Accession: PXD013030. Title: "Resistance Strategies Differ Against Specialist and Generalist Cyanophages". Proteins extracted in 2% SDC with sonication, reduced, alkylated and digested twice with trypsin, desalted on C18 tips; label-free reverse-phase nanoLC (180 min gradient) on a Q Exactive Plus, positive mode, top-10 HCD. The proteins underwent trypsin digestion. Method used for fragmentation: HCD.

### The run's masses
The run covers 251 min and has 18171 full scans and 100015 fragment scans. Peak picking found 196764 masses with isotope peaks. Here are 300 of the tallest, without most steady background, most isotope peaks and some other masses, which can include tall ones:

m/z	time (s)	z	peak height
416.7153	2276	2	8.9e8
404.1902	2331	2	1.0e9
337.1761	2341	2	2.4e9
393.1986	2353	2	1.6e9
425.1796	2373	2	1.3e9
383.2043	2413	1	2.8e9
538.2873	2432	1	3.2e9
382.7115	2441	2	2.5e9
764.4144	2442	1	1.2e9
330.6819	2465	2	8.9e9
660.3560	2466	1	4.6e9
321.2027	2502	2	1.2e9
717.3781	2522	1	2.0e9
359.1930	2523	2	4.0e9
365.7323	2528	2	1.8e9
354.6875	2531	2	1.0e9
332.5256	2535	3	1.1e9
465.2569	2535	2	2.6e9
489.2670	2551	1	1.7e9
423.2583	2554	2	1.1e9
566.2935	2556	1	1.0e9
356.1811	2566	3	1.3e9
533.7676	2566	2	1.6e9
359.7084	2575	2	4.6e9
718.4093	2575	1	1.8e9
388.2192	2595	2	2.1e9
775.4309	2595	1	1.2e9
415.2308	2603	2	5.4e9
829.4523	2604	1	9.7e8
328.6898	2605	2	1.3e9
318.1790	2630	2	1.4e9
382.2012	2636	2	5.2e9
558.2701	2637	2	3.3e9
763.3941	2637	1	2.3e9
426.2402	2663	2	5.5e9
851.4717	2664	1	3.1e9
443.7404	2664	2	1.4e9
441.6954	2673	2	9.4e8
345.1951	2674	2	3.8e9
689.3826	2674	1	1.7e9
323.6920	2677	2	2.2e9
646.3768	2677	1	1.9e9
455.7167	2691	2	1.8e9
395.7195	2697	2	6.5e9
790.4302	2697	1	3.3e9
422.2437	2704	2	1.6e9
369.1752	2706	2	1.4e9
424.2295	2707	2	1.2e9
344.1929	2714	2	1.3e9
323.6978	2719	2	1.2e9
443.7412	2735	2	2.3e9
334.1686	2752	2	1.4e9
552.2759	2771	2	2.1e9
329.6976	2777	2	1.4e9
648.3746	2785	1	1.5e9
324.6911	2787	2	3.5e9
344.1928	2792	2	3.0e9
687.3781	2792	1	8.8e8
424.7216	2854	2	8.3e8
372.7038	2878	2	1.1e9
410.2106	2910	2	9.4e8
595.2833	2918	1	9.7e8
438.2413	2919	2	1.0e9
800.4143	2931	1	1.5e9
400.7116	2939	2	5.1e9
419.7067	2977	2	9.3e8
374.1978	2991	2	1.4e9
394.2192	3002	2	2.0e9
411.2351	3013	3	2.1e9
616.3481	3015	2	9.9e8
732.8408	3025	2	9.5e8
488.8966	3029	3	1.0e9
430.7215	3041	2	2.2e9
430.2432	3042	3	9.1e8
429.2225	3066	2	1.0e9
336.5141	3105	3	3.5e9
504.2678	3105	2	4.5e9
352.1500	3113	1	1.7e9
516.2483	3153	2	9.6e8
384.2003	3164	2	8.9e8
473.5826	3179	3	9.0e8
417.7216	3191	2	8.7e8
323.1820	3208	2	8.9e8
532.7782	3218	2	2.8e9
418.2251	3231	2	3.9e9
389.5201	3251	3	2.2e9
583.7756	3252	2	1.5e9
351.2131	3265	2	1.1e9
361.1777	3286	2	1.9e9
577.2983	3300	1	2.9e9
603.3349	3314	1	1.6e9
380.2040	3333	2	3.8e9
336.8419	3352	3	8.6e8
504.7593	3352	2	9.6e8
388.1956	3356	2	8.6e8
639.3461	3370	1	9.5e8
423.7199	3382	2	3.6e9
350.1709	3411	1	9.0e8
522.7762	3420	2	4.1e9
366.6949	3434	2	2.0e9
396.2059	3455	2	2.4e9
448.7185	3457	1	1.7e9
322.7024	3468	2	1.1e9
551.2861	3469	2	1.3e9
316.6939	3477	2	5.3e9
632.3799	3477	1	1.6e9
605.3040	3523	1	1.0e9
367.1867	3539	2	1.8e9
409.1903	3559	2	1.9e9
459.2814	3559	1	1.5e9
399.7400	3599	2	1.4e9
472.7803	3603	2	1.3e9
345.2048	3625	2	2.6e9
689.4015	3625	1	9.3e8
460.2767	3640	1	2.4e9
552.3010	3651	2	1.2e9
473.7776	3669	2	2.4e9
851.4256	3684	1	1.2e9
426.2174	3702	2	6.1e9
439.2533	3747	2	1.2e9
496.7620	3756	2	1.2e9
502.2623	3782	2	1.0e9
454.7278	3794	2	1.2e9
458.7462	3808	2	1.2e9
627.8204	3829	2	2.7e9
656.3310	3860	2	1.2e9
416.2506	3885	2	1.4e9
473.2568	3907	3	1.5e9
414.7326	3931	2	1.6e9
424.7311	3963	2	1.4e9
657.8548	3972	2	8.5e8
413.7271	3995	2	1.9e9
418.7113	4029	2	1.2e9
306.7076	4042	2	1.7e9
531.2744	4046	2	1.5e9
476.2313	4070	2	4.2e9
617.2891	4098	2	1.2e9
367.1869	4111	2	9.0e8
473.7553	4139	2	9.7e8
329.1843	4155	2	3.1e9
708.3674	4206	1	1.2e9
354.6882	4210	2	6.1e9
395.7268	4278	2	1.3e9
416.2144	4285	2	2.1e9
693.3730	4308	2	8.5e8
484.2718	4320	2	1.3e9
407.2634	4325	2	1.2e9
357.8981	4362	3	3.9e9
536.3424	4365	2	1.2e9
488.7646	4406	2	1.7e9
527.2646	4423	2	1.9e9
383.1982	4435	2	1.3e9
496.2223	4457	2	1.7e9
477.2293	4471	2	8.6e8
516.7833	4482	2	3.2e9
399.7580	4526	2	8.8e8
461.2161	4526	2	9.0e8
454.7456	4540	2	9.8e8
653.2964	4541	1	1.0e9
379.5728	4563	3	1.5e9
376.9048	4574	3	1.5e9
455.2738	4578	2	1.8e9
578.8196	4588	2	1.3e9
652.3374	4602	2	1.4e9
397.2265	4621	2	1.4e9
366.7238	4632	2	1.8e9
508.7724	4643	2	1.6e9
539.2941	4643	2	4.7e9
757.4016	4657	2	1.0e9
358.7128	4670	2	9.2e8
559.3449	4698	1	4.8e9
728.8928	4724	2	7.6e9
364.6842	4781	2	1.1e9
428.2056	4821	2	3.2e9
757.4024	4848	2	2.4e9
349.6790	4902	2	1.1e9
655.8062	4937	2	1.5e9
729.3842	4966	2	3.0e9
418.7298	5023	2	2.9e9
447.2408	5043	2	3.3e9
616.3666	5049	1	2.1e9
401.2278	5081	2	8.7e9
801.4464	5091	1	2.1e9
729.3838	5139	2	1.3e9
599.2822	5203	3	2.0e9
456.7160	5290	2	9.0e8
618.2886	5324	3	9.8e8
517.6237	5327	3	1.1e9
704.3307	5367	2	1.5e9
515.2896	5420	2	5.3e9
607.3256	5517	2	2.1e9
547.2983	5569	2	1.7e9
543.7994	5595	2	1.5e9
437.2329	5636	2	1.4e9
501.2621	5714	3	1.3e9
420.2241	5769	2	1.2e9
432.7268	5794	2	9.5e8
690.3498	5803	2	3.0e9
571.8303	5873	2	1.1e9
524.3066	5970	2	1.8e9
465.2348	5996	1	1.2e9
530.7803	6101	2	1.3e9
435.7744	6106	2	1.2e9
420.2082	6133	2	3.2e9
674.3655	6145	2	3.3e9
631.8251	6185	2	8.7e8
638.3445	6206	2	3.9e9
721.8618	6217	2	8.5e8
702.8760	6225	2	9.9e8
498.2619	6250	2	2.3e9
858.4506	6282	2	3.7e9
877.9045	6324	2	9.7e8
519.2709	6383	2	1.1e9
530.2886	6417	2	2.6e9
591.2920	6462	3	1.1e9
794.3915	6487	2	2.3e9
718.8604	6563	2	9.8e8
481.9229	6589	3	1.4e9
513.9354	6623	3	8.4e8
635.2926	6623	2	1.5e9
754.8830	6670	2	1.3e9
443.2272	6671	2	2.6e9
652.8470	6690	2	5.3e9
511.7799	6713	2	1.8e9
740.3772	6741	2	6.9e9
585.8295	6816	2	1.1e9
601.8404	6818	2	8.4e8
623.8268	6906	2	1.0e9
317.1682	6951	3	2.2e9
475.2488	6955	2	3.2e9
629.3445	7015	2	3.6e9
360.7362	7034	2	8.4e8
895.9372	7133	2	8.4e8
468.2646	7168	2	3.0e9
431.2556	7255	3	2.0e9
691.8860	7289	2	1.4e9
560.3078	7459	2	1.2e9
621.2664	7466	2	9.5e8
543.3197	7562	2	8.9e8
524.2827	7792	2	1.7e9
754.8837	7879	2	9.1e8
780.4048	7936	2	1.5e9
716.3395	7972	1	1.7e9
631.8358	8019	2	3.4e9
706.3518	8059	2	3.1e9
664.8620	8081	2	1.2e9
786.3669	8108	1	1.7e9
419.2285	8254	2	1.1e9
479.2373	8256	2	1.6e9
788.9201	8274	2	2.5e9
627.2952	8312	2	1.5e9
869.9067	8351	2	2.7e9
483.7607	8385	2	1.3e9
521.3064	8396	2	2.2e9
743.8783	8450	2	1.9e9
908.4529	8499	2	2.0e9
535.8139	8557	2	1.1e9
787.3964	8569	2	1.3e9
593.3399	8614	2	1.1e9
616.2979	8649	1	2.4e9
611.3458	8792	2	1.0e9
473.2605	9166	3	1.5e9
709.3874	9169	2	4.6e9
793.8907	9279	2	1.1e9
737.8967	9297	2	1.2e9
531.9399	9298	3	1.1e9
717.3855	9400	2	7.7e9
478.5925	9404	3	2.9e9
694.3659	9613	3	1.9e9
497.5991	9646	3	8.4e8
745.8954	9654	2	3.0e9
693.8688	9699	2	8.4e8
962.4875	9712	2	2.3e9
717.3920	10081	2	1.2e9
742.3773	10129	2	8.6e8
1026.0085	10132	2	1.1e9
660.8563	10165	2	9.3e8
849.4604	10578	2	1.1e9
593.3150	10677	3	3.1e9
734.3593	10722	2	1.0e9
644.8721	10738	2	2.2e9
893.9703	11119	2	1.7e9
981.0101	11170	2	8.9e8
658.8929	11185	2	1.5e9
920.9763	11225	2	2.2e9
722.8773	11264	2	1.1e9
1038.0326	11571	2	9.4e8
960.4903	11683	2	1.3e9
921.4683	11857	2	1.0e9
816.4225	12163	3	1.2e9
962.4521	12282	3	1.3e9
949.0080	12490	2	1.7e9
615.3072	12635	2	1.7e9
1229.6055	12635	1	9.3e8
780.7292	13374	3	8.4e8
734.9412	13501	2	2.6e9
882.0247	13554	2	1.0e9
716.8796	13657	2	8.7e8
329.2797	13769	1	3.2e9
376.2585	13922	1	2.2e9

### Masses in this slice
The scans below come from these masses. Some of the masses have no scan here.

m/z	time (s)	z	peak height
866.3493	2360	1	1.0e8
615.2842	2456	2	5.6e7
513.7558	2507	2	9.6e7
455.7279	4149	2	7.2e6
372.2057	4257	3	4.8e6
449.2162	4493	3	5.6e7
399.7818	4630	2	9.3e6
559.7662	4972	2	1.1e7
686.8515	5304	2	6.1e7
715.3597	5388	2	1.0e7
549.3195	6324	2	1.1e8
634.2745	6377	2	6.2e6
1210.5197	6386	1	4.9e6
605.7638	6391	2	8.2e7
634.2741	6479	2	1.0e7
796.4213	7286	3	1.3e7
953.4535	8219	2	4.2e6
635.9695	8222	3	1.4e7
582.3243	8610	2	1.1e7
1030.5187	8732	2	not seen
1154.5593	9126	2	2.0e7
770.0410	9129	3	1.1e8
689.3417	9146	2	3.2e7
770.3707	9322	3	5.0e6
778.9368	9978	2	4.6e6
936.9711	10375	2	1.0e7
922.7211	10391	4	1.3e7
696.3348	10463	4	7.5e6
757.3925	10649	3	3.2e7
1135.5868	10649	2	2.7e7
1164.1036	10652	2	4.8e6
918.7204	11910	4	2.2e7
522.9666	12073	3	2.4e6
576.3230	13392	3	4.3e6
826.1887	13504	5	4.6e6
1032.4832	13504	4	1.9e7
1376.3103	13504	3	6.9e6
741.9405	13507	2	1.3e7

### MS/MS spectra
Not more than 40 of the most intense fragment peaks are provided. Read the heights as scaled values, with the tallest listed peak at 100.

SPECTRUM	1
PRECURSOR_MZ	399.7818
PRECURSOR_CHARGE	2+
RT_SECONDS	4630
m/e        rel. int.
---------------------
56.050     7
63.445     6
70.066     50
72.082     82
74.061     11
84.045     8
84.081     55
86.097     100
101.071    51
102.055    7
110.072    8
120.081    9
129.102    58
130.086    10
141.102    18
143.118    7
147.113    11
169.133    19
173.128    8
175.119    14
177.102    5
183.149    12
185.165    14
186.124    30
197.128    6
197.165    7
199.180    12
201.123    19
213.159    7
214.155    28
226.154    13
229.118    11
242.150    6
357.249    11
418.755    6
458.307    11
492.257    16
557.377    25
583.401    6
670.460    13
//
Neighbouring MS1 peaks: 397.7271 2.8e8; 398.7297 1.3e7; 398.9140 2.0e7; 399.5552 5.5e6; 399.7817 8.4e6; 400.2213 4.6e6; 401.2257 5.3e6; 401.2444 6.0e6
Peak identities: 175.119 [y_1], 458.307 [y_4], 557.377 [y_5], 670.460 [y_6], 72.082 [imm V], 84.081 [imm K-NH3], 86.097 [imm L/I]
Possible identities:
#1 KLVVALR	confident, 99%

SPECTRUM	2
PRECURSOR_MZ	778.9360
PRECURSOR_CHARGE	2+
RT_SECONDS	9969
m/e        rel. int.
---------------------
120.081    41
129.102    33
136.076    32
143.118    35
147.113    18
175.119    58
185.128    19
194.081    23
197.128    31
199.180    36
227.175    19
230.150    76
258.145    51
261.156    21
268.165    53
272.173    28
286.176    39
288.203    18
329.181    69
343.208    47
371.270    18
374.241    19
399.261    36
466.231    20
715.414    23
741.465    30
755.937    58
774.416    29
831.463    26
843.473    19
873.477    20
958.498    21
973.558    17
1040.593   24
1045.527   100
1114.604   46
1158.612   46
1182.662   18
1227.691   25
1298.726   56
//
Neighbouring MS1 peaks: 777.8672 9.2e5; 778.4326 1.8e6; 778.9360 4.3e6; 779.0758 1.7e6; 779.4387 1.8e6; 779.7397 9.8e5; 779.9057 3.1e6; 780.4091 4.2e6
Peak identities: 175.119 [y_1], 288.203 [y_2], 715.414 [y_6], 843.473 [y_7], 958.498 [y_8], 1045.527 [y_9], 1158.612 [y_10], 286.176 [b_3], 399.261 [b_4], 197.128 [b_2-H2O], 268.165 [b_3-H2O]
Possible identities:
#1 LTALISDQGLEQLR	confident, 99%

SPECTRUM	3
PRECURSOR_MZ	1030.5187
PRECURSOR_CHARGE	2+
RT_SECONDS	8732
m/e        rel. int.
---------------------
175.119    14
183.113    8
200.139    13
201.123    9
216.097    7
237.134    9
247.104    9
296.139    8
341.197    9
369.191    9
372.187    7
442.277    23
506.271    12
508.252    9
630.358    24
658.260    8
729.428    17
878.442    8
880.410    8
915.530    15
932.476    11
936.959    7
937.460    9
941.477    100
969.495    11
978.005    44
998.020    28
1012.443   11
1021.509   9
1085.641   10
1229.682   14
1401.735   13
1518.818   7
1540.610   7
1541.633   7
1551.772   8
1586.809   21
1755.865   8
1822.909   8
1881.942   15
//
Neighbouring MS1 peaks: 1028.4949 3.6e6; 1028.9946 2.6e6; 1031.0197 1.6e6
Peak identities: 175.119 [y_1], 506.271 [y_4], 237.134 [b_2], 508.252 [b_5]
Possible identities:
#1 HVDGVIGNSSSGLTEVPSFR isolated at M+2	unlikely, 30%
#2 HVDGVIGN(deam)SSSGLTEVPSFR isolated at M+1	unlikely, 30%
#3 something else	possible, 40%
The 1 Da shift has two readings: isotope or deamidation.

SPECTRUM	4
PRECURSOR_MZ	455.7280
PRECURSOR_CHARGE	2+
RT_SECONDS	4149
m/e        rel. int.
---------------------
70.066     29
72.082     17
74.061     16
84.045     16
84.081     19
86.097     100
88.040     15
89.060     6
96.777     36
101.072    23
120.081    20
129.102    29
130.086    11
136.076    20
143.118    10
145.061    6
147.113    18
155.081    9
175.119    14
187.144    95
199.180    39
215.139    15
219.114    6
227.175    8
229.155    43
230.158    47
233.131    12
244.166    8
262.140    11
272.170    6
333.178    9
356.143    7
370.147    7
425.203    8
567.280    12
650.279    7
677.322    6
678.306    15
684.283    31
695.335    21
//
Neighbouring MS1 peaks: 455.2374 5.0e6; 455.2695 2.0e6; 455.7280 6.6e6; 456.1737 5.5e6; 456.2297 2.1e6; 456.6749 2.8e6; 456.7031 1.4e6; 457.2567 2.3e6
Peak identities: 147.113 [y_1], 262.140 [y_2], 425.203 [y_3], 684.283 [y_6], 227.175 [b_2], 129.102 [y_1-H2O], 130.086 [y_1-NH3], 199.180 [a_2], 84.081 [imm K-NH3], 86.097 [imm L/I], 88.040 [imm D], 136.076 [imm Y]
Possible identities:
#1 LLSGDYDK	probable, 95%

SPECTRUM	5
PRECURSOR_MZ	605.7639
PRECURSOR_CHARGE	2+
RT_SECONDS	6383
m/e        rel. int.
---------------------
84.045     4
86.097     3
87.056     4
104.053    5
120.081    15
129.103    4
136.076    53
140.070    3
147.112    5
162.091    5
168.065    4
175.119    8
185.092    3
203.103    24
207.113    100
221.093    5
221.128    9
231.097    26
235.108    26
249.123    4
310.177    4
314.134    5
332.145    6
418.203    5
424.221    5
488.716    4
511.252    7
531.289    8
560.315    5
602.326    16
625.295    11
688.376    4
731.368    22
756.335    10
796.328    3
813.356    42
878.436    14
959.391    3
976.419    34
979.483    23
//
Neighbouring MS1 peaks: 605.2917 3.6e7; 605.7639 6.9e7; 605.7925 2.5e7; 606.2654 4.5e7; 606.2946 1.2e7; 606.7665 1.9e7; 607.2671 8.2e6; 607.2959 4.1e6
Peak identities: 147.112 [y_1], 310.177 [y_2], 424.221 [y_3], 511.252 [y_4], 625.295 [y_5], 756.335 [y_6], 813.356 [y_7], 976.419 [y_8], 488.716 [y_8++], 235.108 [b_2], 129.103 [y_1-H2O], 796.328 [y_7-NH3], 959.391 [y_8-NH3], 207.113 [a_2], 221.093 [YG internal], 87.056 [imm N], 104.053 [imm M], 120.081 [imm F], 136.076 [imm Y]
Possible identities:
#1 SFYGMNSNYK	confident, 99%
Another precursor seems to contribute: TETFEALQDR, charge 2, m/z 605.29; its peaks: 175.119 [y_1], 231.097 [b_2], 332.145 [b_3], 418.203 [y_3], 531.289 [y_4], 602.326 [y_5], 731.368 [y_6], 878.436 [y_7], 979.483 [y_8]

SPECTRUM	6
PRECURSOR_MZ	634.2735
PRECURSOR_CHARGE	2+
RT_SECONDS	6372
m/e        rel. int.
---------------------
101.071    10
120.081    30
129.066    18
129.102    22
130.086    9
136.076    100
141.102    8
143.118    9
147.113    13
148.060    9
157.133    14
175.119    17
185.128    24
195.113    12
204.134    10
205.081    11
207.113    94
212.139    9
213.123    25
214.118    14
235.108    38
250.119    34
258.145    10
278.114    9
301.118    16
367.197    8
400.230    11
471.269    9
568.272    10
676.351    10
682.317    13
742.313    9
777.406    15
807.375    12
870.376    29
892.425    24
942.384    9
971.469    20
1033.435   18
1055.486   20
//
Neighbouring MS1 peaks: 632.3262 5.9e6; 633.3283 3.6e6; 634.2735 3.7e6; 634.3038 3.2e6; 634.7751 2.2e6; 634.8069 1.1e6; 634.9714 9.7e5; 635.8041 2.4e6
Peak identities: no assignments
Possible identities: unassigned

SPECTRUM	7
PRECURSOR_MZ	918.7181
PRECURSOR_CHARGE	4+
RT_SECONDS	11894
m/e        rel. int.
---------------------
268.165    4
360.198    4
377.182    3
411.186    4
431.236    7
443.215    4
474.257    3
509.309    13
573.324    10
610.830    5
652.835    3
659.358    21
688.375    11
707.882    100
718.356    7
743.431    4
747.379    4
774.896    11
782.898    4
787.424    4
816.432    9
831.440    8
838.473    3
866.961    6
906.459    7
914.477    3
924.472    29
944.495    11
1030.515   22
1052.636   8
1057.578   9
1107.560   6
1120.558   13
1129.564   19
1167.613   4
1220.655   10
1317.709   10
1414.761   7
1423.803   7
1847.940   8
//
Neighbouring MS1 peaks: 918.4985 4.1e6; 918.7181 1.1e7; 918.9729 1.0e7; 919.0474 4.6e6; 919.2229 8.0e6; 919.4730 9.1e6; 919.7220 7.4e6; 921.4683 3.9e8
Peak identities: 509.309 [y_5], 838.473 [y_8], 1220.655 [y_12], 610.830 [y_12++], 1317.709 [y_13], 659.358 [y_13++], 1414.761 [y_14], 707.882 [y_14++], 1167.613 [b_10], 652.835 [b_11++], 718.356 [b_12++], 774.896 [b_13++], 831.440 [b_14++], 866.961 [b_15++], 1847.940 [b_16], 924.472 [b_16++], 1030.515 [b_18++], 1129.564 [b_20++], 1120.558 [b_20-H2O++], 411.186 [PDPT internal]
Possible identities:
#1 DSERPEIVLQHMLIADPDPTPPPEGVSLEPPAPK	probable, 90%

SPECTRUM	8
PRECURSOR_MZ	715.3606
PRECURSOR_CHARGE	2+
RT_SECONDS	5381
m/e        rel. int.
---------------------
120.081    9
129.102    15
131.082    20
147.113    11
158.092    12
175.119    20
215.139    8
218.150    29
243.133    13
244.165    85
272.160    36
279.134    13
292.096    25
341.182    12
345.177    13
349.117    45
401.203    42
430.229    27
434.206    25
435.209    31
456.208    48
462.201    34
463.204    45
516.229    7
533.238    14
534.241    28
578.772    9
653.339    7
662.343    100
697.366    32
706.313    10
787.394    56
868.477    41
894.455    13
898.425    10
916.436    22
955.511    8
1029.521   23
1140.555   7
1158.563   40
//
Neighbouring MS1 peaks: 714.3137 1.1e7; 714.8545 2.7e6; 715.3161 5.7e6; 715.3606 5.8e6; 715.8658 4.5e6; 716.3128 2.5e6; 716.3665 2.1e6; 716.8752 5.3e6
Peak identities: 147.113 [y_1], 218.150 [y_2], 787.394 [y_7], 916.436 [y_8], 1029.521 [y_9], 1158.563 [y_10], 272.160 [b_2], 401.203 [b_3], 129.102 [y_1-H2O], 430.229 [y_4-NH3], 898.425 [y_8-H2O], 1140.555 [y_10-H2O], 131.082 [a_1], 244.165 [a_2]
Possible identities:
#1 (cam)-TLEIEPENQTAK	possible, 40%
#2 something else	possible, 60%

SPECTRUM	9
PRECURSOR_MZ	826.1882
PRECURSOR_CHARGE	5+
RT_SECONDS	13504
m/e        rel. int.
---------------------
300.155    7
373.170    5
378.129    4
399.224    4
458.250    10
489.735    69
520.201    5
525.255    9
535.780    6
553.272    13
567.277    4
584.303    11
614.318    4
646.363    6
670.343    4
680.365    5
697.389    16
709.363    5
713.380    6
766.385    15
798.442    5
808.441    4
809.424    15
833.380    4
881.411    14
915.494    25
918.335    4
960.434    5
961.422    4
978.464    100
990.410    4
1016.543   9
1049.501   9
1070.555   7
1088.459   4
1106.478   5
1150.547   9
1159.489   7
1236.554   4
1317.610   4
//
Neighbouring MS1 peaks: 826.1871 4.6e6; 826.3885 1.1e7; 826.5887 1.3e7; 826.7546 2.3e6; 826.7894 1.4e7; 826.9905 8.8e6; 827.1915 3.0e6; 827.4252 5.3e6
Peak identities: 553.272 [y_4], 709.363 [y_6], 766.385 [y_7], 881.411 [y_8], 978.464 [y_9], 489.735 [y_9++], 1049.501 [y_10], 525.255 [y_10++], 1150.547 [y_11], 300.155 [b_3], 399.224 [b_4], 584.303 [b_6], 697.389 [b_7], 798.442 [b_8], 1070.555 [b_11], 1317.610 [b_13], 567.277 [b_6-NH3], 680.365 [b_7-NH3], 373.170 [VSDA internal]
Possible identities:
#1 LDAVNAITSNASC(cam)IVSDAVAGIC(cam)C(cam)ENTGLTAPN(deam)GGVYTNR	probable, 90%

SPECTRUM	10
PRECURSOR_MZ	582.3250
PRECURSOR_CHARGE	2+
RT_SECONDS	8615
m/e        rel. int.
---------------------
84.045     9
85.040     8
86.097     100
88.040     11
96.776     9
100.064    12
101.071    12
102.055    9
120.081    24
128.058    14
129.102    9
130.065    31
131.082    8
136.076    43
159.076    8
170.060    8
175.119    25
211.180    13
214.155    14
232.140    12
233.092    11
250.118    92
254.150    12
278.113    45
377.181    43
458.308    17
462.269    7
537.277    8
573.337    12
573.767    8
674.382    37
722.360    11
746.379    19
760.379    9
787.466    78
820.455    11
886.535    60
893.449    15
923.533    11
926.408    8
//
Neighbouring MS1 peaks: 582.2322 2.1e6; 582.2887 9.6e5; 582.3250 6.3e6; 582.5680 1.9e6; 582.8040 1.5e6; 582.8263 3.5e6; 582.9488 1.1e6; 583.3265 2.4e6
Peak identities: 175.119 [y_1], 458.308 [y_4], 573.337 [y_5], 674.382 [y_6], 787.466 [y_7], 886.535 [y_8], 278.113 [b_2], 377.181 [b_3], 250.118 [a_2], 86.097 [imm L/I], 88.040 [imm D], 136.076 [imm Y]
Possible identities:
#1 NYVITDVIAR	confident, 99%

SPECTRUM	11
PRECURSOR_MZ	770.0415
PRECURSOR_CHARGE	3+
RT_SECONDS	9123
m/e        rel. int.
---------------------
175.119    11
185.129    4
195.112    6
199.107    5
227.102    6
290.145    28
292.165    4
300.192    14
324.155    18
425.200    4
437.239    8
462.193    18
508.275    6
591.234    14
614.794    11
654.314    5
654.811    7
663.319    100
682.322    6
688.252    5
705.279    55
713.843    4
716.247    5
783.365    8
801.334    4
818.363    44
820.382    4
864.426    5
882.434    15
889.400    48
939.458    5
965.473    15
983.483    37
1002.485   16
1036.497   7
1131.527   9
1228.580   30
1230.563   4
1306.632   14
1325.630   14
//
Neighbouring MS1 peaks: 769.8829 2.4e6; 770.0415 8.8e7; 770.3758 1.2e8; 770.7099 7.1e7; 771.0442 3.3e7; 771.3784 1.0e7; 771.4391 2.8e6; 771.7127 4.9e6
Peak identities: 175.119 [y_1], 290.145 [y_2], 462.193 [y_4], 591.234 [y_5], 705.279 [y_6], 818.363 [y_7], 889.400 [y_8], 1002.485 [y_9], 1131.527 [y_10], 1228.580 [y_11], 614.794 [y_11++], 1325.630 [y_12], 663.319 [y_12++], 713.843 [y_13++], 292.165 [b_2], 682.322 [b_5], 783.365 [b_6], 882.434 [b_7], 983.483 [b_8], 1306.632 [b_11], 688.252 [y_6-NH3], 801.334 [y_7-NH3], 654.314 [y_12-H2O++], 654.811 [y_12-NH3++], 864.426 [b_7-H2O], 965.473 [b_8-H2O], 185.129 [IA internal], 195.112 [PP internal], 199.107 [TP internal], 227.102 [PE internal], 324.155 [PPE internal], 425.200 [TPPE internal], 437.239 [PPEI internal], 508.275 [PPEIA internal]
Possible identities:
#1 YKENFTVTPPEIALNEGDDR	confident, 99%

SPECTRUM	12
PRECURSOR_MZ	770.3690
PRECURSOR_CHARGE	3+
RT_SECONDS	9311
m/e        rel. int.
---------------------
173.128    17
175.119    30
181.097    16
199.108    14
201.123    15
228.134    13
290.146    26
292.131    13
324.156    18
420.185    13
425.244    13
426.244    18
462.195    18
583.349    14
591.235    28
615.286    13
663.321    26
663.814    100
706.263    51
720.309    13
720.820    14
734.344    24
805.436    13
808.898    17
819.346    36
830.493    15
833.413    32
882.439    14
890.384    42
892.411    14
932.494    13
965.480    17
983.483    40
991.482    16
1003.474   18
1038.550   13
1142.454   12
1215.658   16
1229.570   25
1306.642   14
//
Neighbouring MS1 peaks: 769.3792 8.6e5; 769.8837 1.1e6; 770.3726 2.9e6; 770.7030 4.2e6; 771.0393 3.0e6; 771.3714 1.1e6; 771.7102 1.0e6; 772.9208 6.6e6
Relative to scan 11, this peptide measures about 0.98 Da heavier. The peaks in common include that scan's b_7, b_8, b_11, y_1, y_2, y_4 and y_5. Shifted by that mass: scan 11's y_6 to 706.263, y_7 to 819.346, y_8 to 890.384, y_9 to 1003.474, y_11 to 1229.570.
Peak identities: 175.119 [y_1], 290.146 [y_2], 462.195 [y_4], 591.235 [y_5], 706.263 [y_6], 819.346 [y_7], 890.384 [y_8], 1003.474 [y_9], 1229.570 [y_11], 615.286 [y_11++], 663.814 [y_12++], 882.439 [b_7], 983.483 [b_8], 1306.642 [b_11], 965.480 [b_8-H2O], 173.128 [TV-CO internal], 181.097 [TP-H2O internal], 199.108 [TP internal], 201.123 [TV internal], 324.156 [PPE internal]
Possible identities:
#1 YKENFTVTPPEIALN(deam)EGDDR	confident, 99%

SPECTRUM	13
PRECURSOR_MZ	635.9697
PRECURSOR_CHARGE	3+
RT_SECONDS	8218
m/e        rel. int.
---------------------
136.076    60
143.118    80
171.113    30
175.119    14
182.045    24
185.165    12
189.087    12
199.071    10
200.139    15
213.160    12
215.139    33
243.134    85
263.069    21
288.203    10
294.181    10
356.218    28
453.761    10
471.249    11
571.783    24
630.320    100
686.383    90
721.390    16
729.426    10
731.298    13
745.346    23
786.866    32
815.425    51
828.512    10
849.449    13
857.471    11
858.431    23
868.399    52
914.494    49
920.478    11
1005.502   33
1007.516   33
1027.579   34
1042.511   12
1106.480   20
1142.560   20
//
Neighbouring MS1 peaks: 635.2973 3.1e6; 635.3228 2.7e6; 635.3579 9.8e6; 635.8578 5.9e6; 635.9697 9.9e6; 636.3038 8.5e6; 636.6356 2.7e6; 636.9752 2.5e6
Peak identities: 175.119 [y_1], 630.320 [y_5], 745.346 [y_6], 858.431 [y_7], 1005.502 [y_8], 1142.560 [y_9], 571.783 [y_9++], 786.866 [y_13++], 868.399 [y_14++], 171.113 [b_2], 143.118 [a_2], 136.076 [imm Y]
Possible identities:
#1 AVYSEDVHFIDPTQER	confident, 99%

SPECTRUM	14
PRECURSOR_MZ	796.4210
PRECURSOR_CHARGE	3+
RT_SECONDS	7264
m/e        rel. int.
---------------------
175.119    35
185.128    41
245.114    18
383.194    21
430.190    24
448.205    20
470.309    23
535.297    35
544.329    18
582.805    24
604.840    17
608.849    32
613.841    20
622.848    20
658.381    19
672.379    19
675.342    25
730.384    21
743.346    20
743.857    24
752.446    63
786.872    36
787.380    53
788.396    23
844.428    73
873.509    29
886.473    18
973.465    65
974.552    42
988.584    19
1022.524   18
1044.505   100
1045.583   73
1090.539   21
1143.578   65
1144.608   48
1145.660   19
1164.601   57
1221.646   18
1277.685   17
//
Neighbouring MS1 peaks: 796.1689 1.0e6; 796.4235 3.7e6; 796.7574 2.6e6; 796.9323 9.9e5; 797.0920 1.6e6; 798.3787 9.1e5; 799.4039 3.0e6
Peak identities: 175.119 [y_1], 844.428 [y_9], 973.465 [y_10], 1044.505 [y_11], 1143.578 [y_12], 470.309 [b_4], 622.848 [b_11++], 672.379 [b_12++], 613.841 [b_11-H2O++]
Possible identities:
#1 RVTIN(deam)KDTTTIVAEGNEAAVGAR	likely, 75%
#2 something else	unlikely, 25%

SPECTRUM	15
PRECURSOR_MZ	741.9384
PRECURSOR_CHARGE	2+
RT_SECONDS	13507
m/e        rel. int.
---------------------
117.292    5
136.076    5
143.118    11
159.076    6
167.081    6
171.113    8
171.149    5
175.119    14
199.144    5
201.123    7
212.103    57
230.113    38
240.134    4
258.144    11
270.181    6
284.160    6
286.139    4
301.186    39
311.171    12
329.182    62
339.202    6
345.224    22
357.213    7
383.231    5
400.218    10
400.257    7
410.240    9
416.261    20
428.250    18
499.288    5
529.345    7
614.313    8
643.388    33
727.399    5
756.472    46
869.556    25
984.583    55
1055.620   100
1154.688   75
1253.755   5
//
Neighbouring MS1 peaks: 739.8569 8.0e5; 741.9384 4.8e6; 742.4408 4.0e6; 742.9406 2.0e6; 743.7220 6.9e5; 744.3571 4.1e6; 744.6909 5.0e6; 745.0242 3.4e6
Peak identities: 175.119 [y_1], 345.224 [y_3], 416.261 [y_4], 529.345 [y_5], 643.388 [y_6], 756.472 [y_7], 869.556 [y_8], 984.583 [y_9], 1055.620 [y_10], 1154.688 [y_11], 1253.755 [y_12], 159.076 [b_2], 230.113 [b_3], 329.182 [b_4], 428.250 [b_5], 499.288 [b_6], 614.313 [b_7], 727.399 [b_8], 212.103 [b_3-H2O], 311.171 [b_4-H2O], 410.240 [b_5-H2O], 301.186 [a_4], 400.257 [a_5], 143.118 [AV-CO internal], 171.113 [AV internal], 171.149 [VV-CO internal], 199.144 [VV internal], 240.134 [SAV-H2O internal], 258.144 [SAV internal], 270.181 [AVV internal], 286.139 [VAD internal], 357.213 [SAVV internal]
Possible identities:
#1 ASAVVADILNIAGIR	confident, 99%

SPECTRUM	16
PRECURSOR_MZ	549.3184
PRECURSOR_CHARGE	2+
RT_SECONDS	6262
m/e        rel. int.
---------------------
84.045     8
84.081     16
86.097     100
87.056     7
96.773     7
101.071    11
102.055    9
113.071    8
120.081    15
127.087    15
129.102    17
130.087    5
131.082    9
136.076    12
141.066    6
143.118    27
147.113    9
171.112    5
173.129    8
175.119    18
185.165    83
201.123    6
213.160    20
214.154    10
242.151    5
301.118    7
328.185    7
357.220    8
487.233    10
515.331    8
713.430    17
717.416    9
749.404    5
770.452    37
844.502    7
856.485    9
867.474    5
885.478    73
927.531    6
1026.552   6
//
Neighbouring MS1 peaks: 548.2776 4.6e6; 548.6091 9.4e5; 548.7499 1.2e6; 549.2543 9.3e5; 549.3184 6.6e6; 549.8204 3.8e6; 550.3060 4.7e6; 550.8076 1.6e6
Peak identities: no assignments
Possible identities: no reliable match

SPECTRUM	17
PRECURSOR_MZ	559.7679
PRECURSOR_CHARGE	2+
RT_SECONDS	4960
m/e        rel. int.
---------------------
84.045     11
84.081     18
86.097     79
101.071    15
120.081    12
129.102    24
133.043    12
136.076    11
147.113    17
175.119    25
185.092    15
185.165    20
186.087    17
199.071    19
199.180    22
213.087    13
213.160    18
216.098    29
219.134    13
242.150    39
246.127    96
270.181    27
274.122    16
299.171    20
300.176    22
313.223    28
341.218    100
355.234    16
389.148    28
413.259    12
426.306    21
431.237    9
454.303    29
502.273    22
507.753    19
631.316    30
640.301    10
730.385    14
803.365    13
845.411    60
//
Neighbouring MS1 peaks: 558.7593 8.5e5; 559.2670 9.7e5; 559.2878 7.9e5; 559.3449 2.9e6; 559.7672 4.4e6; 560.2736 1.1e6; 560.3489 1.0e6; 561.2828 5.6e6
Peak identities: 175.119 [y_1], 431.237 [y_4], 502.273 [y_5], 631.316 [y_6], 730.385 [y_7], 845.411 [y_8], 274.122 [b_2], 389.148 [b_3], 133.043 [a_1], 246.127 [a_2], 84.045 [imm E-H2O], 86.097 [imm L/I]
Possible identities:
#1 C(cam)IDVEAAANR	confident, 99%

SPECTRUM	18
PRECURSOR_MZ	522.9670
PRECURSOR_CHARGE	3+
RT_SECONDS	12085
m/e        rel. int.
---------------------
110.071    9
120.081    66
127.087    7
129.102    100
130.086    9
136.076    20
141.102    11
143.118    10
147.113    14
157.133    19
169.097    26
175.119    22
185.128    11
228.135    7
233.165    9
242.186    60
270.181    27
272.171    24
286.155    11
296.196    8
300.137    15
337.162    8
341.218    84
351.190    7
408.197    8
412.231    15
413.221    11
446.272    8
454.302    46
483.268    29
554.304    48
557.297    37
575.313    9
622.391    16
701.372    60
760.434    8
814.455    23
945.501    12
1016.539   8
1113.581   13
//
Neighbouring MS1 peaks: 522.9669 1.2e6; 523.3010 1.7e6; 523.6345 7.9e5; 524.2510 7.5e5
Peak identities: 147.113 [y_1], 412.231 [y_4], 483.268 [y_5], 554.304 [y_6], 701.372 [y_7], 351.190 [y_7++], 814.455 [y_8], 945.501 [y_9], 1016.539 [y_10], 1113.581 [y_11], 557.297 [y_11++], 270.181 [b_2], 341.218 [b_3], 454.302 [b_4], 622.391 [b_6], 130.086 [y_1-NH3], 129.102 [a_1], 242.186 [a_2], 141.102 [PA-CO internal], 157.133 [LA-CO internal], 169.097 [PA internal], 185.128 [LA internal], 300.137 [PAM internal], 337.162 [AAGH internal], 413.221 [IPAM internal], 110.071 [imm H], 120.081 [imm F]
Possible identities:
#1 (cam)-VLAIPAMLFAAGHAK	likely, 75%
#2 something else	unlikely, 25%

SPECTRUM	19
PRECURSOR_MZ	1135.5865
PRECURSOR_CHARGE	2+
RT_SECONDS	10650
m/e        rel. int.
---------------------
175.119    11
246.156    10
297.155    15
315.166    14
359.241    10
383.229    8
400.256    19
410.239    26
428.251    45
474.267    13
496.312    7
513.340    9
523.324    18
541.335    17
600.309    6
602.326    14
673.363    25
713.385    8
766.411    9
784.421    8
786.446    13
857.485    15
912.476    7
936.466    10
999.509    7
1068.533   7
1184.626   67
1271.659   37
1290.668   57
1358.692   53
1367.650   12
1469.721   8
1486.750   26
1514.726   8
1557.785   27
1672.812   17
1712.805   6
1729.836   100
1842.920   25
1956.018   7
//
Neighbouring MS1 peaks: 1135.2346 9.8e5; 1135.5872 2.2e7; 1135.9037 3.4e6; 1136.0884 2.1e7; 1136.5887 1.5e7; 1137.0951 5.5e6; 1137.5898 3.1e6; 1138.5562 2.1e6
Peak identities: 175.119 [y_1], 246.156 [y_2], 359.241 [y_3], 474.267 [y_4], 602.326 [y_5], 673.363 [y_6], 786.446 [y_7], 857.485 [y_8], 1184.626 [y_11], 1271.659 [y_12], 1358.692 [y_13], 1486.750 [y_14], 1557.785 [y_15], 1672.812 [y_16], 1729.836 [y_17], 1842.920 [y_18], 1956.018 [y_19], 315.166 [b_4], 428.251 [b_5], 541.335 [b_6], 713.385 [b_8], 784.421 [b_9], 912.476 [b_10], 999.509 [b_11], 1469.721 [y_14-NH3], 1712.805 [y_17-NH3], 297.155 [b_4-H2O], 410.239 [b_5-H2O], 523.324 [b_6-H2O], 766.411 [b_9-H2O], 1068.533 [b_12-H2O], 400.256 [a_5], 513.340 [a_6]
Possible identities:
#1 AGSVLIGDAQSSPTEALAQDIAR	confident, 99%

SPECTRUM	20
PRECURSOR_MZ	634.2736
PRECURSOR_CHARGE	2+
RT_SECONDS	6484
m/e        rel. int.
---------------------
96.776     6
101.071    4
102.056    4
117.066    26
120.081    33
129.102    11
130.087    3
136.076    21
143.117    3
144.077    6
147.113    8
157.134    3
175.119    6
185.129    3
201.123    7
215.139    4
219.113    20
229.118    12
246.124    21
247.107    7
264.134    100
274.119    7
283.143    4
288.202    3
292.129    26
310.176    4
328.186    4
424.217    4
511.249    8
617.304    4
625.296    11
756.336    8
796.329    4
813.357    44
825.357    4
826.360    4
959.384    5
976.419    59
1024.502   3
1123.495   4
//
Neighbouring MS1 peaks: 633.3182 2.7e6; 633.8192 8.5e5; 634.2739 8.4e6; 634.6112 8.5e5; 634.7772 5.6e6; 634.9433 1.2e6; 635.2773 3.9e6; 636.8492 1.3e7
Relative to scan 5, the neutral mass is about 57.02 Da heavier. Shared peaks include that scan's y_1, y_2, y_3, y_4, y_5, y_6, y_7 and y_8. Moved by the same mass: that scan's b_2 to 292.129.
Peak identities: 147.113 [y_1], 310.176 [y_2], 424.217 [y_3], 511.249 [y_4], 625.296 [y_5], 756.336 [y_6], 813.357 [y_7], 976.419 [y_8], 1123.495 [y_9], 292.129 [b_2], 129.102 [y_1-H2O], 130.087 [y_1-NH3], 796.329 [y_7-NH3], 959.384 [y_8-NH3], 274.119 [b_2-H2O], 117.066 [a_1], 264.134 [a_2], 120.081 [imm F], 136.076 [imm Y]
Possible identities:
#1 (cam)-SFYGMNSNYK	likely, 80%
#2 something else	unlikely, 20%

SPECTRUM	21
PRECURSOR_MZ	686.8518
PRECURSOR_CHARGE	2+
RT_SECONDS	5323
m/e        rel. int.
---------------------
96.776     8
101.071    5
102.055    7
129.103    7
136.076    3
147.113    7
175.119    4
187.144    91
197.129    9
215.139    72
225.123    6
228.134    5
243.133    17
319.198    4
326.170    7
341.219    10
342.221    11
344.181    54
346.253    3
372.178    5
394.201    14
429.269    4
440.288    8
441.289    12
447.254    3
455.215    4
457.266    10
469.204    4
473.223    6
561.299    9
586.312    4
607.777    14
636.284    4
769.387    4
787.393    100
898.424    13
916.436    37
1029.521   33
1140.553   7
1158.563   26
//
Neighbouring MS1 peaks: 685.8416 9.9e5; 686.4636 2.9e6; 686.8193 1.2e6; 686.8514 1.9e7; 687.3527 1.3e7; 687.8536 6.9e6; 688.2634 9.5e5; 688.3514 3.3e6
Peak identities: 147.113 [y_1], 319.198 [y_3], 447.254 [y_4], 561.299 [y_5], 787.393 [y_7], 394.201 [y_7++], 916.436 [y_8], 1029.521 [y_9], 1158.563 [y_10], 215.139 [b_2], 344.181 [b_3], 457.266 [b_4], 586.312 [b_5], 129.103 [y_1-H2O], 769.387 [y_7-H2O], 898.424 [y_8-H2O], 1140.553 [y_10-H2O], 197.129 [b_2-H2O], 326.170 [b_3-H2O], 187.144 [a_2], 429.269 [a_4], 225.123 [LE-H2O internal], 243.133 [LE internal], 372.178 [EIE internal], 469.204 [PENQ internal], 101.071 [imm Q], 102.055 [imm E]
Possible identities:
#1 TLEIEPENQTAK	confident, 99%

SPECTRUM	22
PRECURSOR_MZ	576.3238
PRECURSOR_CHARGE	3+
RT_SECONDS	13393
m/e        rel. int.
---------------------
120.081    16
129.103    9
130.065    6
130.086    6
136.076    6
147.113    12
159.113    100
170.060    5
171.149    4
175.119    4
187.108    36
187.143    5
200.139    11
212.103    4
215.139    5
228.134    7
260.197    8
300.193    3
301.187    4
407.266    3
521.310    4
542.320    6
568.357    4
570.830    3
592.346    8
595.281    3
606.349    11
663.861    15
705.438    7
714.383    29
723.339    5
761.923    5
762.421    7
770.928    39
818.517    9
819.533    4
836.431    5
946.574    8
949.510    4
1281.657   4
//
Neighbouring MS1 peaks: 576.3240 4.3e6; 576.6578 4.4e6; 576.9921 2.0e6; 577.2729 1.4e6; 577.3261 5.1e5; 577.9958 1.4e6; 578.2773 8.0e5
Peak identities: 147.113 [y_1], 260.197 [y_2], 407.266 [y_3], 521.310 [y_4], 592.346 [y_5], 705.438 [y_6], 818.517 [y_7], 946.574 [y_8], 542.320 [y_9++], 570.830 [y_10++], 606.349 [y_11++], 663.861 [y_12++], 714.383 [y_13++], 770.928 [y_14++], 187.108 [b_2], 300.193 [b_3], 129.103 [y_1-H2O], 130.086 [y_1-NH3], 761.923 [y_14-H2O++], 762.421 [y_14-NH3++], 159.113 [a_2], 187.143 [LT-CO internal], 215.139 [LT internal], 120.081 [imm F]
Possible identities:
#1 SVLTDAGHQLLANFLK	confident, 99%

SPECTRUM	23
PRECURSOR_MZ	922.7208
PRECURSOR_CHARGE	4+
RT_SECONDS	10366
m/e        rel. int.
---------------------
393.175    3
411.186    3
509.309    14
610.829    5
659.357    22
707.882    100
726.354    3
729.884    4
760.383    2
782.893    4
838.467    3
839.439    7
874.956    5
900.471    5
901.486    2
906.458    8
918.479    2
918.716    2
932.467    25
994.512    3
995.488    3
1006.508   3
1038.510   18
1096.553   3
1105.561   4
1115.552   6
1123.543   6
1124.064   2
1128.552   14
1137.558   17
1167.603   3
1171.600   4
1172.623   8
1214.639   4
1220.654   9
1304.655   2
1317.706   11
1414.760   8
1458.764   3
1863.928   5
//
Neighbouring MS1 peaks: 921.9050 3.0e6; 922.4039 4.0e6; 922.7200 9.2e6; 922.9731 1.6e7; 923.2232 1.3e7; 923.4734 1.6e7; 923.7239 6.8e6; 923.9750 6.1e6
Relative to scan 7, this peptide measures about 16.01 Da heavier. Shared peaks include that scan's y_5, y_8, y_12, y_12++, y_13, y_13++, y_14 and y_14++. Shifted by that mass, divided by the ion's charge: that scan's b_12++ to 726.354, b_13++ to 782.893, b_14++ to 839.439, b_15++ to 874.956, b_16 to 1863.928.
Peak identities: 509.309 [y_5], 838.467 [y_8], 1220.654 [y_12], 610.829 [y_12++], 1317.706 [y_13], 659.357 [y_13++], 1414.760 [y_14], 707.882 [y_14++], 1167.603 [b_10], 1304.655 [b_11], 726.354 [b_12++], 782.893 [b_13++], 839.439 [b_14++], 874.956 [b_15++], 1863.928 [b_16], 932.467 [b_16++], 1038.510 [b_18++], 1137.558 [b_20++], 1128.552 [b_20-H2O++], 411.186 [PDPT internal]
Possible identities:
#1 DSERPEIVLQHM(ox)LIADPDPTPPPEGVSLEPPAPK	probable, 90%

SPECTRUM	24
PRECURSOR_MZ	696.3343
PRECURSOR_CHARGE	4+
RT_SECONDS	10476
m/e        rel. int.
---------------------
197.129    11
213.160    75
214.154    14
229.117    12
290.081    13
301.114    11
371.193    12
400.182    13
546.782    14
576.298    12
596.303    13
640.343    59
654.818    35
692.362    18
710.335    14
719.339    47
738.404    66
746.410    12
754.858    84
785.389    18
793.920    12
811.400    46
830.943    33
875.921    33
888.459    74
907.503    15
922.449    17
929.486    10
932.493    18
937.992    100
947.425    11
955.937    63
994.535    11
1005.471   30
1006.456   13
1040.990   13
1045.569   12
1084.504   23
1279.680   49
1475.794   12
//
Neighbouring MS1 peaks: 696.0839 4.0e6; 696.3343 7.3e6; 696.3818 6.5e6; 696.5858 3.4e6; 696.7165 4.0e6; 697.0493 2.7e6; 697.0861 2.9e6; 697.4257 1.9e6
Peak identities: 785.389 [y_7], 922.449 [y_8], 546.782 [y_10++], 654.818 [y_12++], 719.339 [y_13++], 754.858 [y_14++], 811.400 [y_15++], 875.921 [y_16++], 955.937 [y_17++], 1005.471 [y_18++], 1040.990 [y_19++], 1084.504 [y_20++], 371.193 [b_4], 710.335 [y_13-H2O++], 947.425 [y_17-NH3++], 596.303 [b_7-H2O], 229.117 [LD internal], 290.081 [C(cam)E internal]
Possible identities:
#1 AALDATASAVC(cam)ELAESEGLHSHAESVR isolated at M+1	confident, 99%

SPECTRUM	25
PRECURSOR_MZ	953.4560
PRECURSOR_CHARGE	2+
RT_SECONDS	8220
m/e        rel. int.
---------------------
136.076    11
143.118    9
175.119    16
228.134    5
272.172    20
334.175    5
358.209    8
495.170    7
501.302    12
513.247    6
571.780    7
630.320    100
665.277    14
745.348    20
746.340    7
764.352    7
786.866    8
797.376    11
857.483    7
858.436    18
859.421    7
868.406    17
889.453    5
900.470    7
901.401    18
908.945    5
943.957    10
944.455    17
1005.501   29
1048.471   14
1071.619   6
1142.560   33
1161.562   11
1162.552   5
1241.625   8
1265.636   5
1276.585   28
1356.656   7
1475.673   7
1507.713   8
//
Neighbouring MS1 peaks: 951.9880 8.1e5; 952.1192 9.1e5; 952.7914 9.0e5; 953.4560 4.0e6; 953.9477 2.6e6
The same neutral mass as scan 13, in a different charge state and at about the same time. Recurring here: that scan's y_5, y_6, y_7, y_8, y_9, y_9++, y_13++ and y_14++.
Peak identities: 175.119 [y_1], 630.320 [y_5], 745.348 [y_6], 858.436 [y_7], 1005.501 [y_8], 1142.560 [y_9], 571.780 [y_9++], 1241.625 [y_10], 1356.656 [y_11], 786.866 [y_13++], 868.406 [y_14++], 334.175 [b_3], 665.277 [b_6], 764.352 [b_7], 901.401 [b_8], 1048.471 [b_9], 1161.562 [b_10], 1276.585 [b_11], 908.945 [y_15-H2O++], 746.340 [b_7-H2O], 143.118 [a_2], 944.455 [precursor-H2O++], 495.170 [YSED internal], 513.247 [HFID internal], 136.076 [imm Y]
Possible identities:
#1 AVYSEDVHFIDPTQER	confident, 99%

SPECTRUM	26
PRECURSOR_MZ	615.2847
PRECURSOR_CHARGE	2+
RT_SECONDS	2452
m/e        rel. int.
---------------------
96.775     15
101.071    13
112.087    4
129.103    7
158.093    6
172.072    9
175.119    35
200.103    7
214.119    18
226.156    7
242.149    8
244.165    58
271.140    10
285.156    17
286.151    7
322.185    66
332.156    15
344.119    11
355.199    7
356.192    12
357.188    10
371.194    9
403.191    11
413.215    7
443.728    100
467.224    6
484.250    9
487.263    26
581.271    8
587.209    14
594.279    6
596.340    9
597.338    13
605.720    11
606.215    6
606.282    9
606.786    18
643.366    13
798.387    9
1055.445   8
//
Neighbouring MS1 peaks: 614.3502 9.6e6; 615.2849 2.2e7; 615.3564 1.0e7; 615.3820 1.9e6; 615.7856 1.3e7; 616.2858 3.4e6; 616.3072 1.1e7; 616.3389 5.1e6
Peak identities: 175.119 [y_1], 487.263 [y_5], 643.366 [y_6], 322.185 [y_6++], 443.728 [y_9++], 172.072 [b_2], 344.119 [b_4], 587.209 [b_7], 1055.445 [b_12], 158.093 [y_1-NH3], 286.151 [y_3-NH3], 798.387 [y_8-NH3], 606.282 [precursor-H2O++], 112.087 [imm R-NH3]
Possible identities:
#1 (cam)-GGGDAGDRPSGAR	unlikely, 30%
#2 GGGD(cam)AGDRPSGAR	unlikely, 5%
#3 something else	likely, 65%
The doubt is over which residue is modified.

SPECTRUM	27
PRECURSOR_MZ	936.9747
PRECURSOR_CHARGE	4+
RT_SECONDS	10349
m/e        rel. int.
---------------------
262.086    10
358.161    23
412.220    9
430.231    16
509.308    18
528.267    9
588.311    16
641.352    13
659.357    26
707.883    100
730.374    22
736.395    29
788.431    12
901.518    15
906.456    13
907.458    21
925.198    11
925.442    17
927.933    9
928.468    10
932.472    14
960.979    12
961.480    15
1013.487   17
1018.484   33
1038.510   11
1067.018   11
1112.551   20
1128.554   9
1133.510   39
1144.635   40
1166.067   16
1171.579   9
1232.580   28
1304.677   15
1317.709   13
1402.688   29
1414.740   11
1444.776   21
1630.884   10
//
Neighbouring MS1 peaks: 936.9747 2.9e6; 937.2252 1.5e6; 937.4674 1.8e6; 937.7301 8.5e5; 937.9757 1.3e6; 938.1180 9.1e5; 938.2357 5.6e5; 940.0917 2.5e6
Peak identities: no assignments
Possible identities: no confident match

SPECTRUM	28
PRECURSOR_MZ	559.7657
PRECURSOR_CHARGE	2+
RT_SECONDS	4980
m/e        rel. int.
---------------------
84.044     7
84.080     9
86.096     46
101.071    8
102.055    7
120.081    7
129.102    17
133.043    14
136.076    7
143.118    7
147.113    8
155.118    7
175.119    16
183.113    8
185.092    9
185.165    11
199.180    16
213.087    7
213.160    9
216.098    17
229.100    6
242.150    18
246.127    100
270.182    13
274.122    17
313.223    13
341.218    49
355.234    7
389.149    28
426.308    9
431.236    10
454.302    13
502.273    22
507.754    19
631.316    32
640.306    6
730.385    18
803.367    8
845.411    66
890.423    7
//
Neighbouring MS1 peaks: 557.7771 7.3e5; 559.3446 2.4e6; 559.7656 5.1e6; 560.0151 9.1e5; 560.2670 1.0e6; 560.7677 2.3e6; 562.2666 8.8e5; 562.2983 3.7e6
Same precursor as scan 17 and at about the same time. Recurring here: scan 17's b_2, b_3, y_1, y_4, y_5, y_6, y_7 and y_8.
Peak identities: 175.119 [y_1], 431.236 [y_4], 502.273 [y_5], 631.316 [y_6], 730.385 [y_7], 845.411 [y_8], 274.122 [b_2], 389.149 [b_3], 133.043 [a_1], 246.127 [a_2], 84.044 [imm E-H2O], 86.096 [imm L/I], 102.055 [imm E]
Possible identities:
#1 C(cam)IDVEAAANR	confident, 99%

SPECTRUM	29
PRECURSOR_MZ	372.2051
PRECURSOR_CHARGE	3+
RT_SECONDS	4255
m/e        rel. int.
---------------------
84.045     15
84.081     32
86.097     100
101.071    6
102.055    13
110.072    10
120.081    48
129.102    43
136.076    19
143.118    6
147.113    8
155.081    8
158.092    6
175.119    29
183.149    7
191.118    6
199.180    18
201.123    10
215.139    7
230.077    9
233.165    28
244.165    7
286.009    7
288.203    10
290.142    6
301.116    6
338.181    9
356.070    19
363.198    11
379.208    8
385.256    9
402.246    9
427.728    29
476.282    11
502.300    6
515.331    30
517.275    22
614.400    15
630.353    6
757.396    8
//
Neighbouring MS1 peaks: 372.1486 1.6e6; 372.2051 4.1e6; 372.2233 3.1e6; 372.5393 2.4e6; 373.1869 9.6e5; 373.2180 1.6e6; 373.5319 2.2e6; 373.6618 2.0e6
Peak identities: 175.119 [y_1], 363.198 [y_3], 476.282 [y_4], 757.396 [y_7], 427.728 [y_8++], 158.092 [y_1-NH3], 233.165 [a_2], 155.081 [PG internal], 201.123 [IS internal], 338.181 [SHI internal], 86.097 [imm L/I], 110.072 [imm H], 120.081 [imm F]
Possible identities:
#1 FIPGSHISTR	confident, 99%

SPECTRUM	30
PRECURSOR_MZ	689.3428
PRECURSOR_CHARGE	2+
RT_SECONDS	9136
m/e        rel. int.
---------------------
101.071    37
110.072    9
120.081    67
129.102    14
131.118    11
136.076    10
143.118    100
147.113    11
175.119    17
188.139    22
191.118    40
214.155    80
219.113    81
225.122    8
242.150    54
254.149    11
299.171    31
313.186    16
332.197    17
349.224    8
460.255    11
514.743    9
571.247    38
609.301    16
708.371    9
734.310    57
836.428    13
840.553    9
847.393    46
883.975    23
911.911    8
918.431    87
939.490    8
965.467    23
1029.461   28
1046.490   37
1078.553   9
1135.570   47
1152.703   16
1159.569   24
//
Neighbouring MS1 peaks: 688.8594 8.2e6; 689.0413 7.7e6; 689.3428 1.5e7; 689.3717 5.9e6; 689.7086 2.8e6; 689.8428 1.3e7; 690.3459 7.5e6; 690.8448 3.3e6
Peak identities: 147.113 [y_1], 847.393 [y_7], 313.186 [b_3], 460.255 [b_4], 129.102 [y_1-H2O], 101.071 [imm Q], 120.081 [imm F]
Possible identities:
#1 LAQFANSWTDPK	probable, 85%
#2 something else	unlikely, 15%

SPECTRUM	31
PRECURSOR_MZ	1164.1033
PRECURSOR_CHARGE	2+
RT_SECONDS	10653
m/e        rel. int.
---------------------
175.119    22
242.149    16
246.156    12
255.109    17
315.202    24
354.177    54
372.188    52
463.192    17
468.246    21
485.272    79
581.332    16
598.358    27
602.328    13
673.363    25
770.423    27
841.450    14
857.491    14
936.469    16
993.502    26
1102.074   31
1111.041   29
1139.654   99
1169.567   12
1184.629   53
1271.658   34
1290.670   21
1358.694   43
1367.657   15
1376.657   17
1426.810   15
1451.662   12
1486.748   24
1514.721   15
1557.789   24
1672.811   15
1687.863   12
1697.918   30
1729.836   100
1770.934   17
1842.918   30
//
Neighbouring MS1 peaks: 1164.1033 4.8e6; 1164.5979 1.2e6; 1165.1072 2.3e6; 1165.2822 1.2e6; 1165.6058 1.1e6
Peak identities: 175.119 [y_1], 246.156 [y_2], 602.328 [y_5], 673.363 [y_6], 857.491 [y_8], 1184.629 [y_11], 1271.658 [y_12], 1358.694 [y_13], 1486.748 [y_14], 1557.789 [y_15], 1672.811 [y_16], 1729.836 [y_17], 1842.918 [y_18], 372.188 [b_4], 485.272 [b_5], 598.358 [b_6], 841.450 [b_9], 255.109 [b_3-H2O], 354.177 [b_4-H2O]
Possible identities:
#1 (cam)-AGSVLIGDAQSSPTEALAQDIAR	unlikely, 30%
#2 something else	likely, 70%

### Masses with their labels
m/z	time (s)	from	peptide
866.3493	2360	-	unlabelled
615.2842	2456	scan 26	(cam)-GGGDAGDRPSGAR (only a guess)
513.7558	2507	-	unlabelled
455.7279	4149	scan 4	LLSGDYDK
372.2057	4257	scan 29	FIPGSHISTR
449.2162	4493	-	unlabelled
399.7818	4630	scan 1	KLVVALR
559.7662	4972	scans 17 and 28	C(cam)IDVEAAANR
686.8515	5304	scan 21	TLEIEPENQTAK
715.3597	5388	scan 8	(cam)-TLEIEPENQTAK (only a guess)
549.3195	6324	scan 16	unlabelled
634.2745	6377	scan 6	unlabelled
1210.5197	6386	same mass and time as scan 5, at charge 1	SFYGMNSNYK
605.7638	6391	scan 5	SFYGMNSNYK
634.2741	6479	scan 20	(cam)-SFYGMNSNYK (uncertain)
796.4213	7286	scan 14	RVTIN(deam)KDTTTIVAEGNEAAVGAR (uncertain)
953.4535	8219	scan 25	AVYSEDVHFIDPTQER
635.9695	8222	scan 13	AVYSEDVHFIDPTQER
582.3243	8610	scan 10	NYVITDVIAR
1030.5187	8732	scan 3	HVDGVIGNSSSGLTEVPSFR isolated at M+2 (only a guess)
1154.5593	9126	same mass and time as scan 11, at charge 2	YKENFTVTPPEIALNEGDDR
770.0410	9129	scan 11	YKENFTVTPPEIALNEGDDR
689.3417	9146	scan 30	LAQFANSWTDPK
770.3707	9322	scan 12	YKENFTVTPPEIALN(deam)EGDDR
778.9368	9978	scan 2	LTALISDQGLEQLR
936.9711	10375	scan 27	unlabelled
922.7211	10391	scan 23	DSERPEIVLQHM(ox)LIADPDPTPPPEGVSLEPPAPK
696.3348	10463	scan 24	AALDATASAVC(cam)ELAESEGLHSHAESVR isolated at M+1
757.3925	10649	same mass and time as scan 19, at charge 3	AGSVLIGDAQSSPTEALAQDIAR
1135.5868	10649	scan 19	AGSVLIGDAQSSPTEALAQDIAR
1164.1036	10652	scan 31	(cam)-AGSVLIGDAQSSPTEALAQDIAR (only a guess)
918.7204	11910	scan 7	DSERPEIVLQHMLIADPDPTPPPEGVSLEPPAPK
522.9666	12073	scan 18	(cam)-VLAIPAMLFAAGHAK (uncertain)
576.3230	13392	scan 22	SVLTDAGHQLLANFLK
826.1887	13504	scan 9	LDAVNAITSNASC(cam)IVSDAVAGIC(cam)C(cam)ENTGLTAPN(deam)GGVYTNR
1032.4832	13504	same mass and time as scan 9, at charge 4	LDAVNAITSNASC(cam)IVSDAVAGIC(cam)C(cam)ENTGLTAPN(deam)GGVYTNR
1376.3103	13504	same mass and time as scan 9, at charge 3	LDAVNAITSNASC(cam)IVSDAVAGIC(cam)C(cam)ENTGLTAPN(deam)GGVYTNR
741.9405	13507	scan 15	ASAVVADILNIAGIR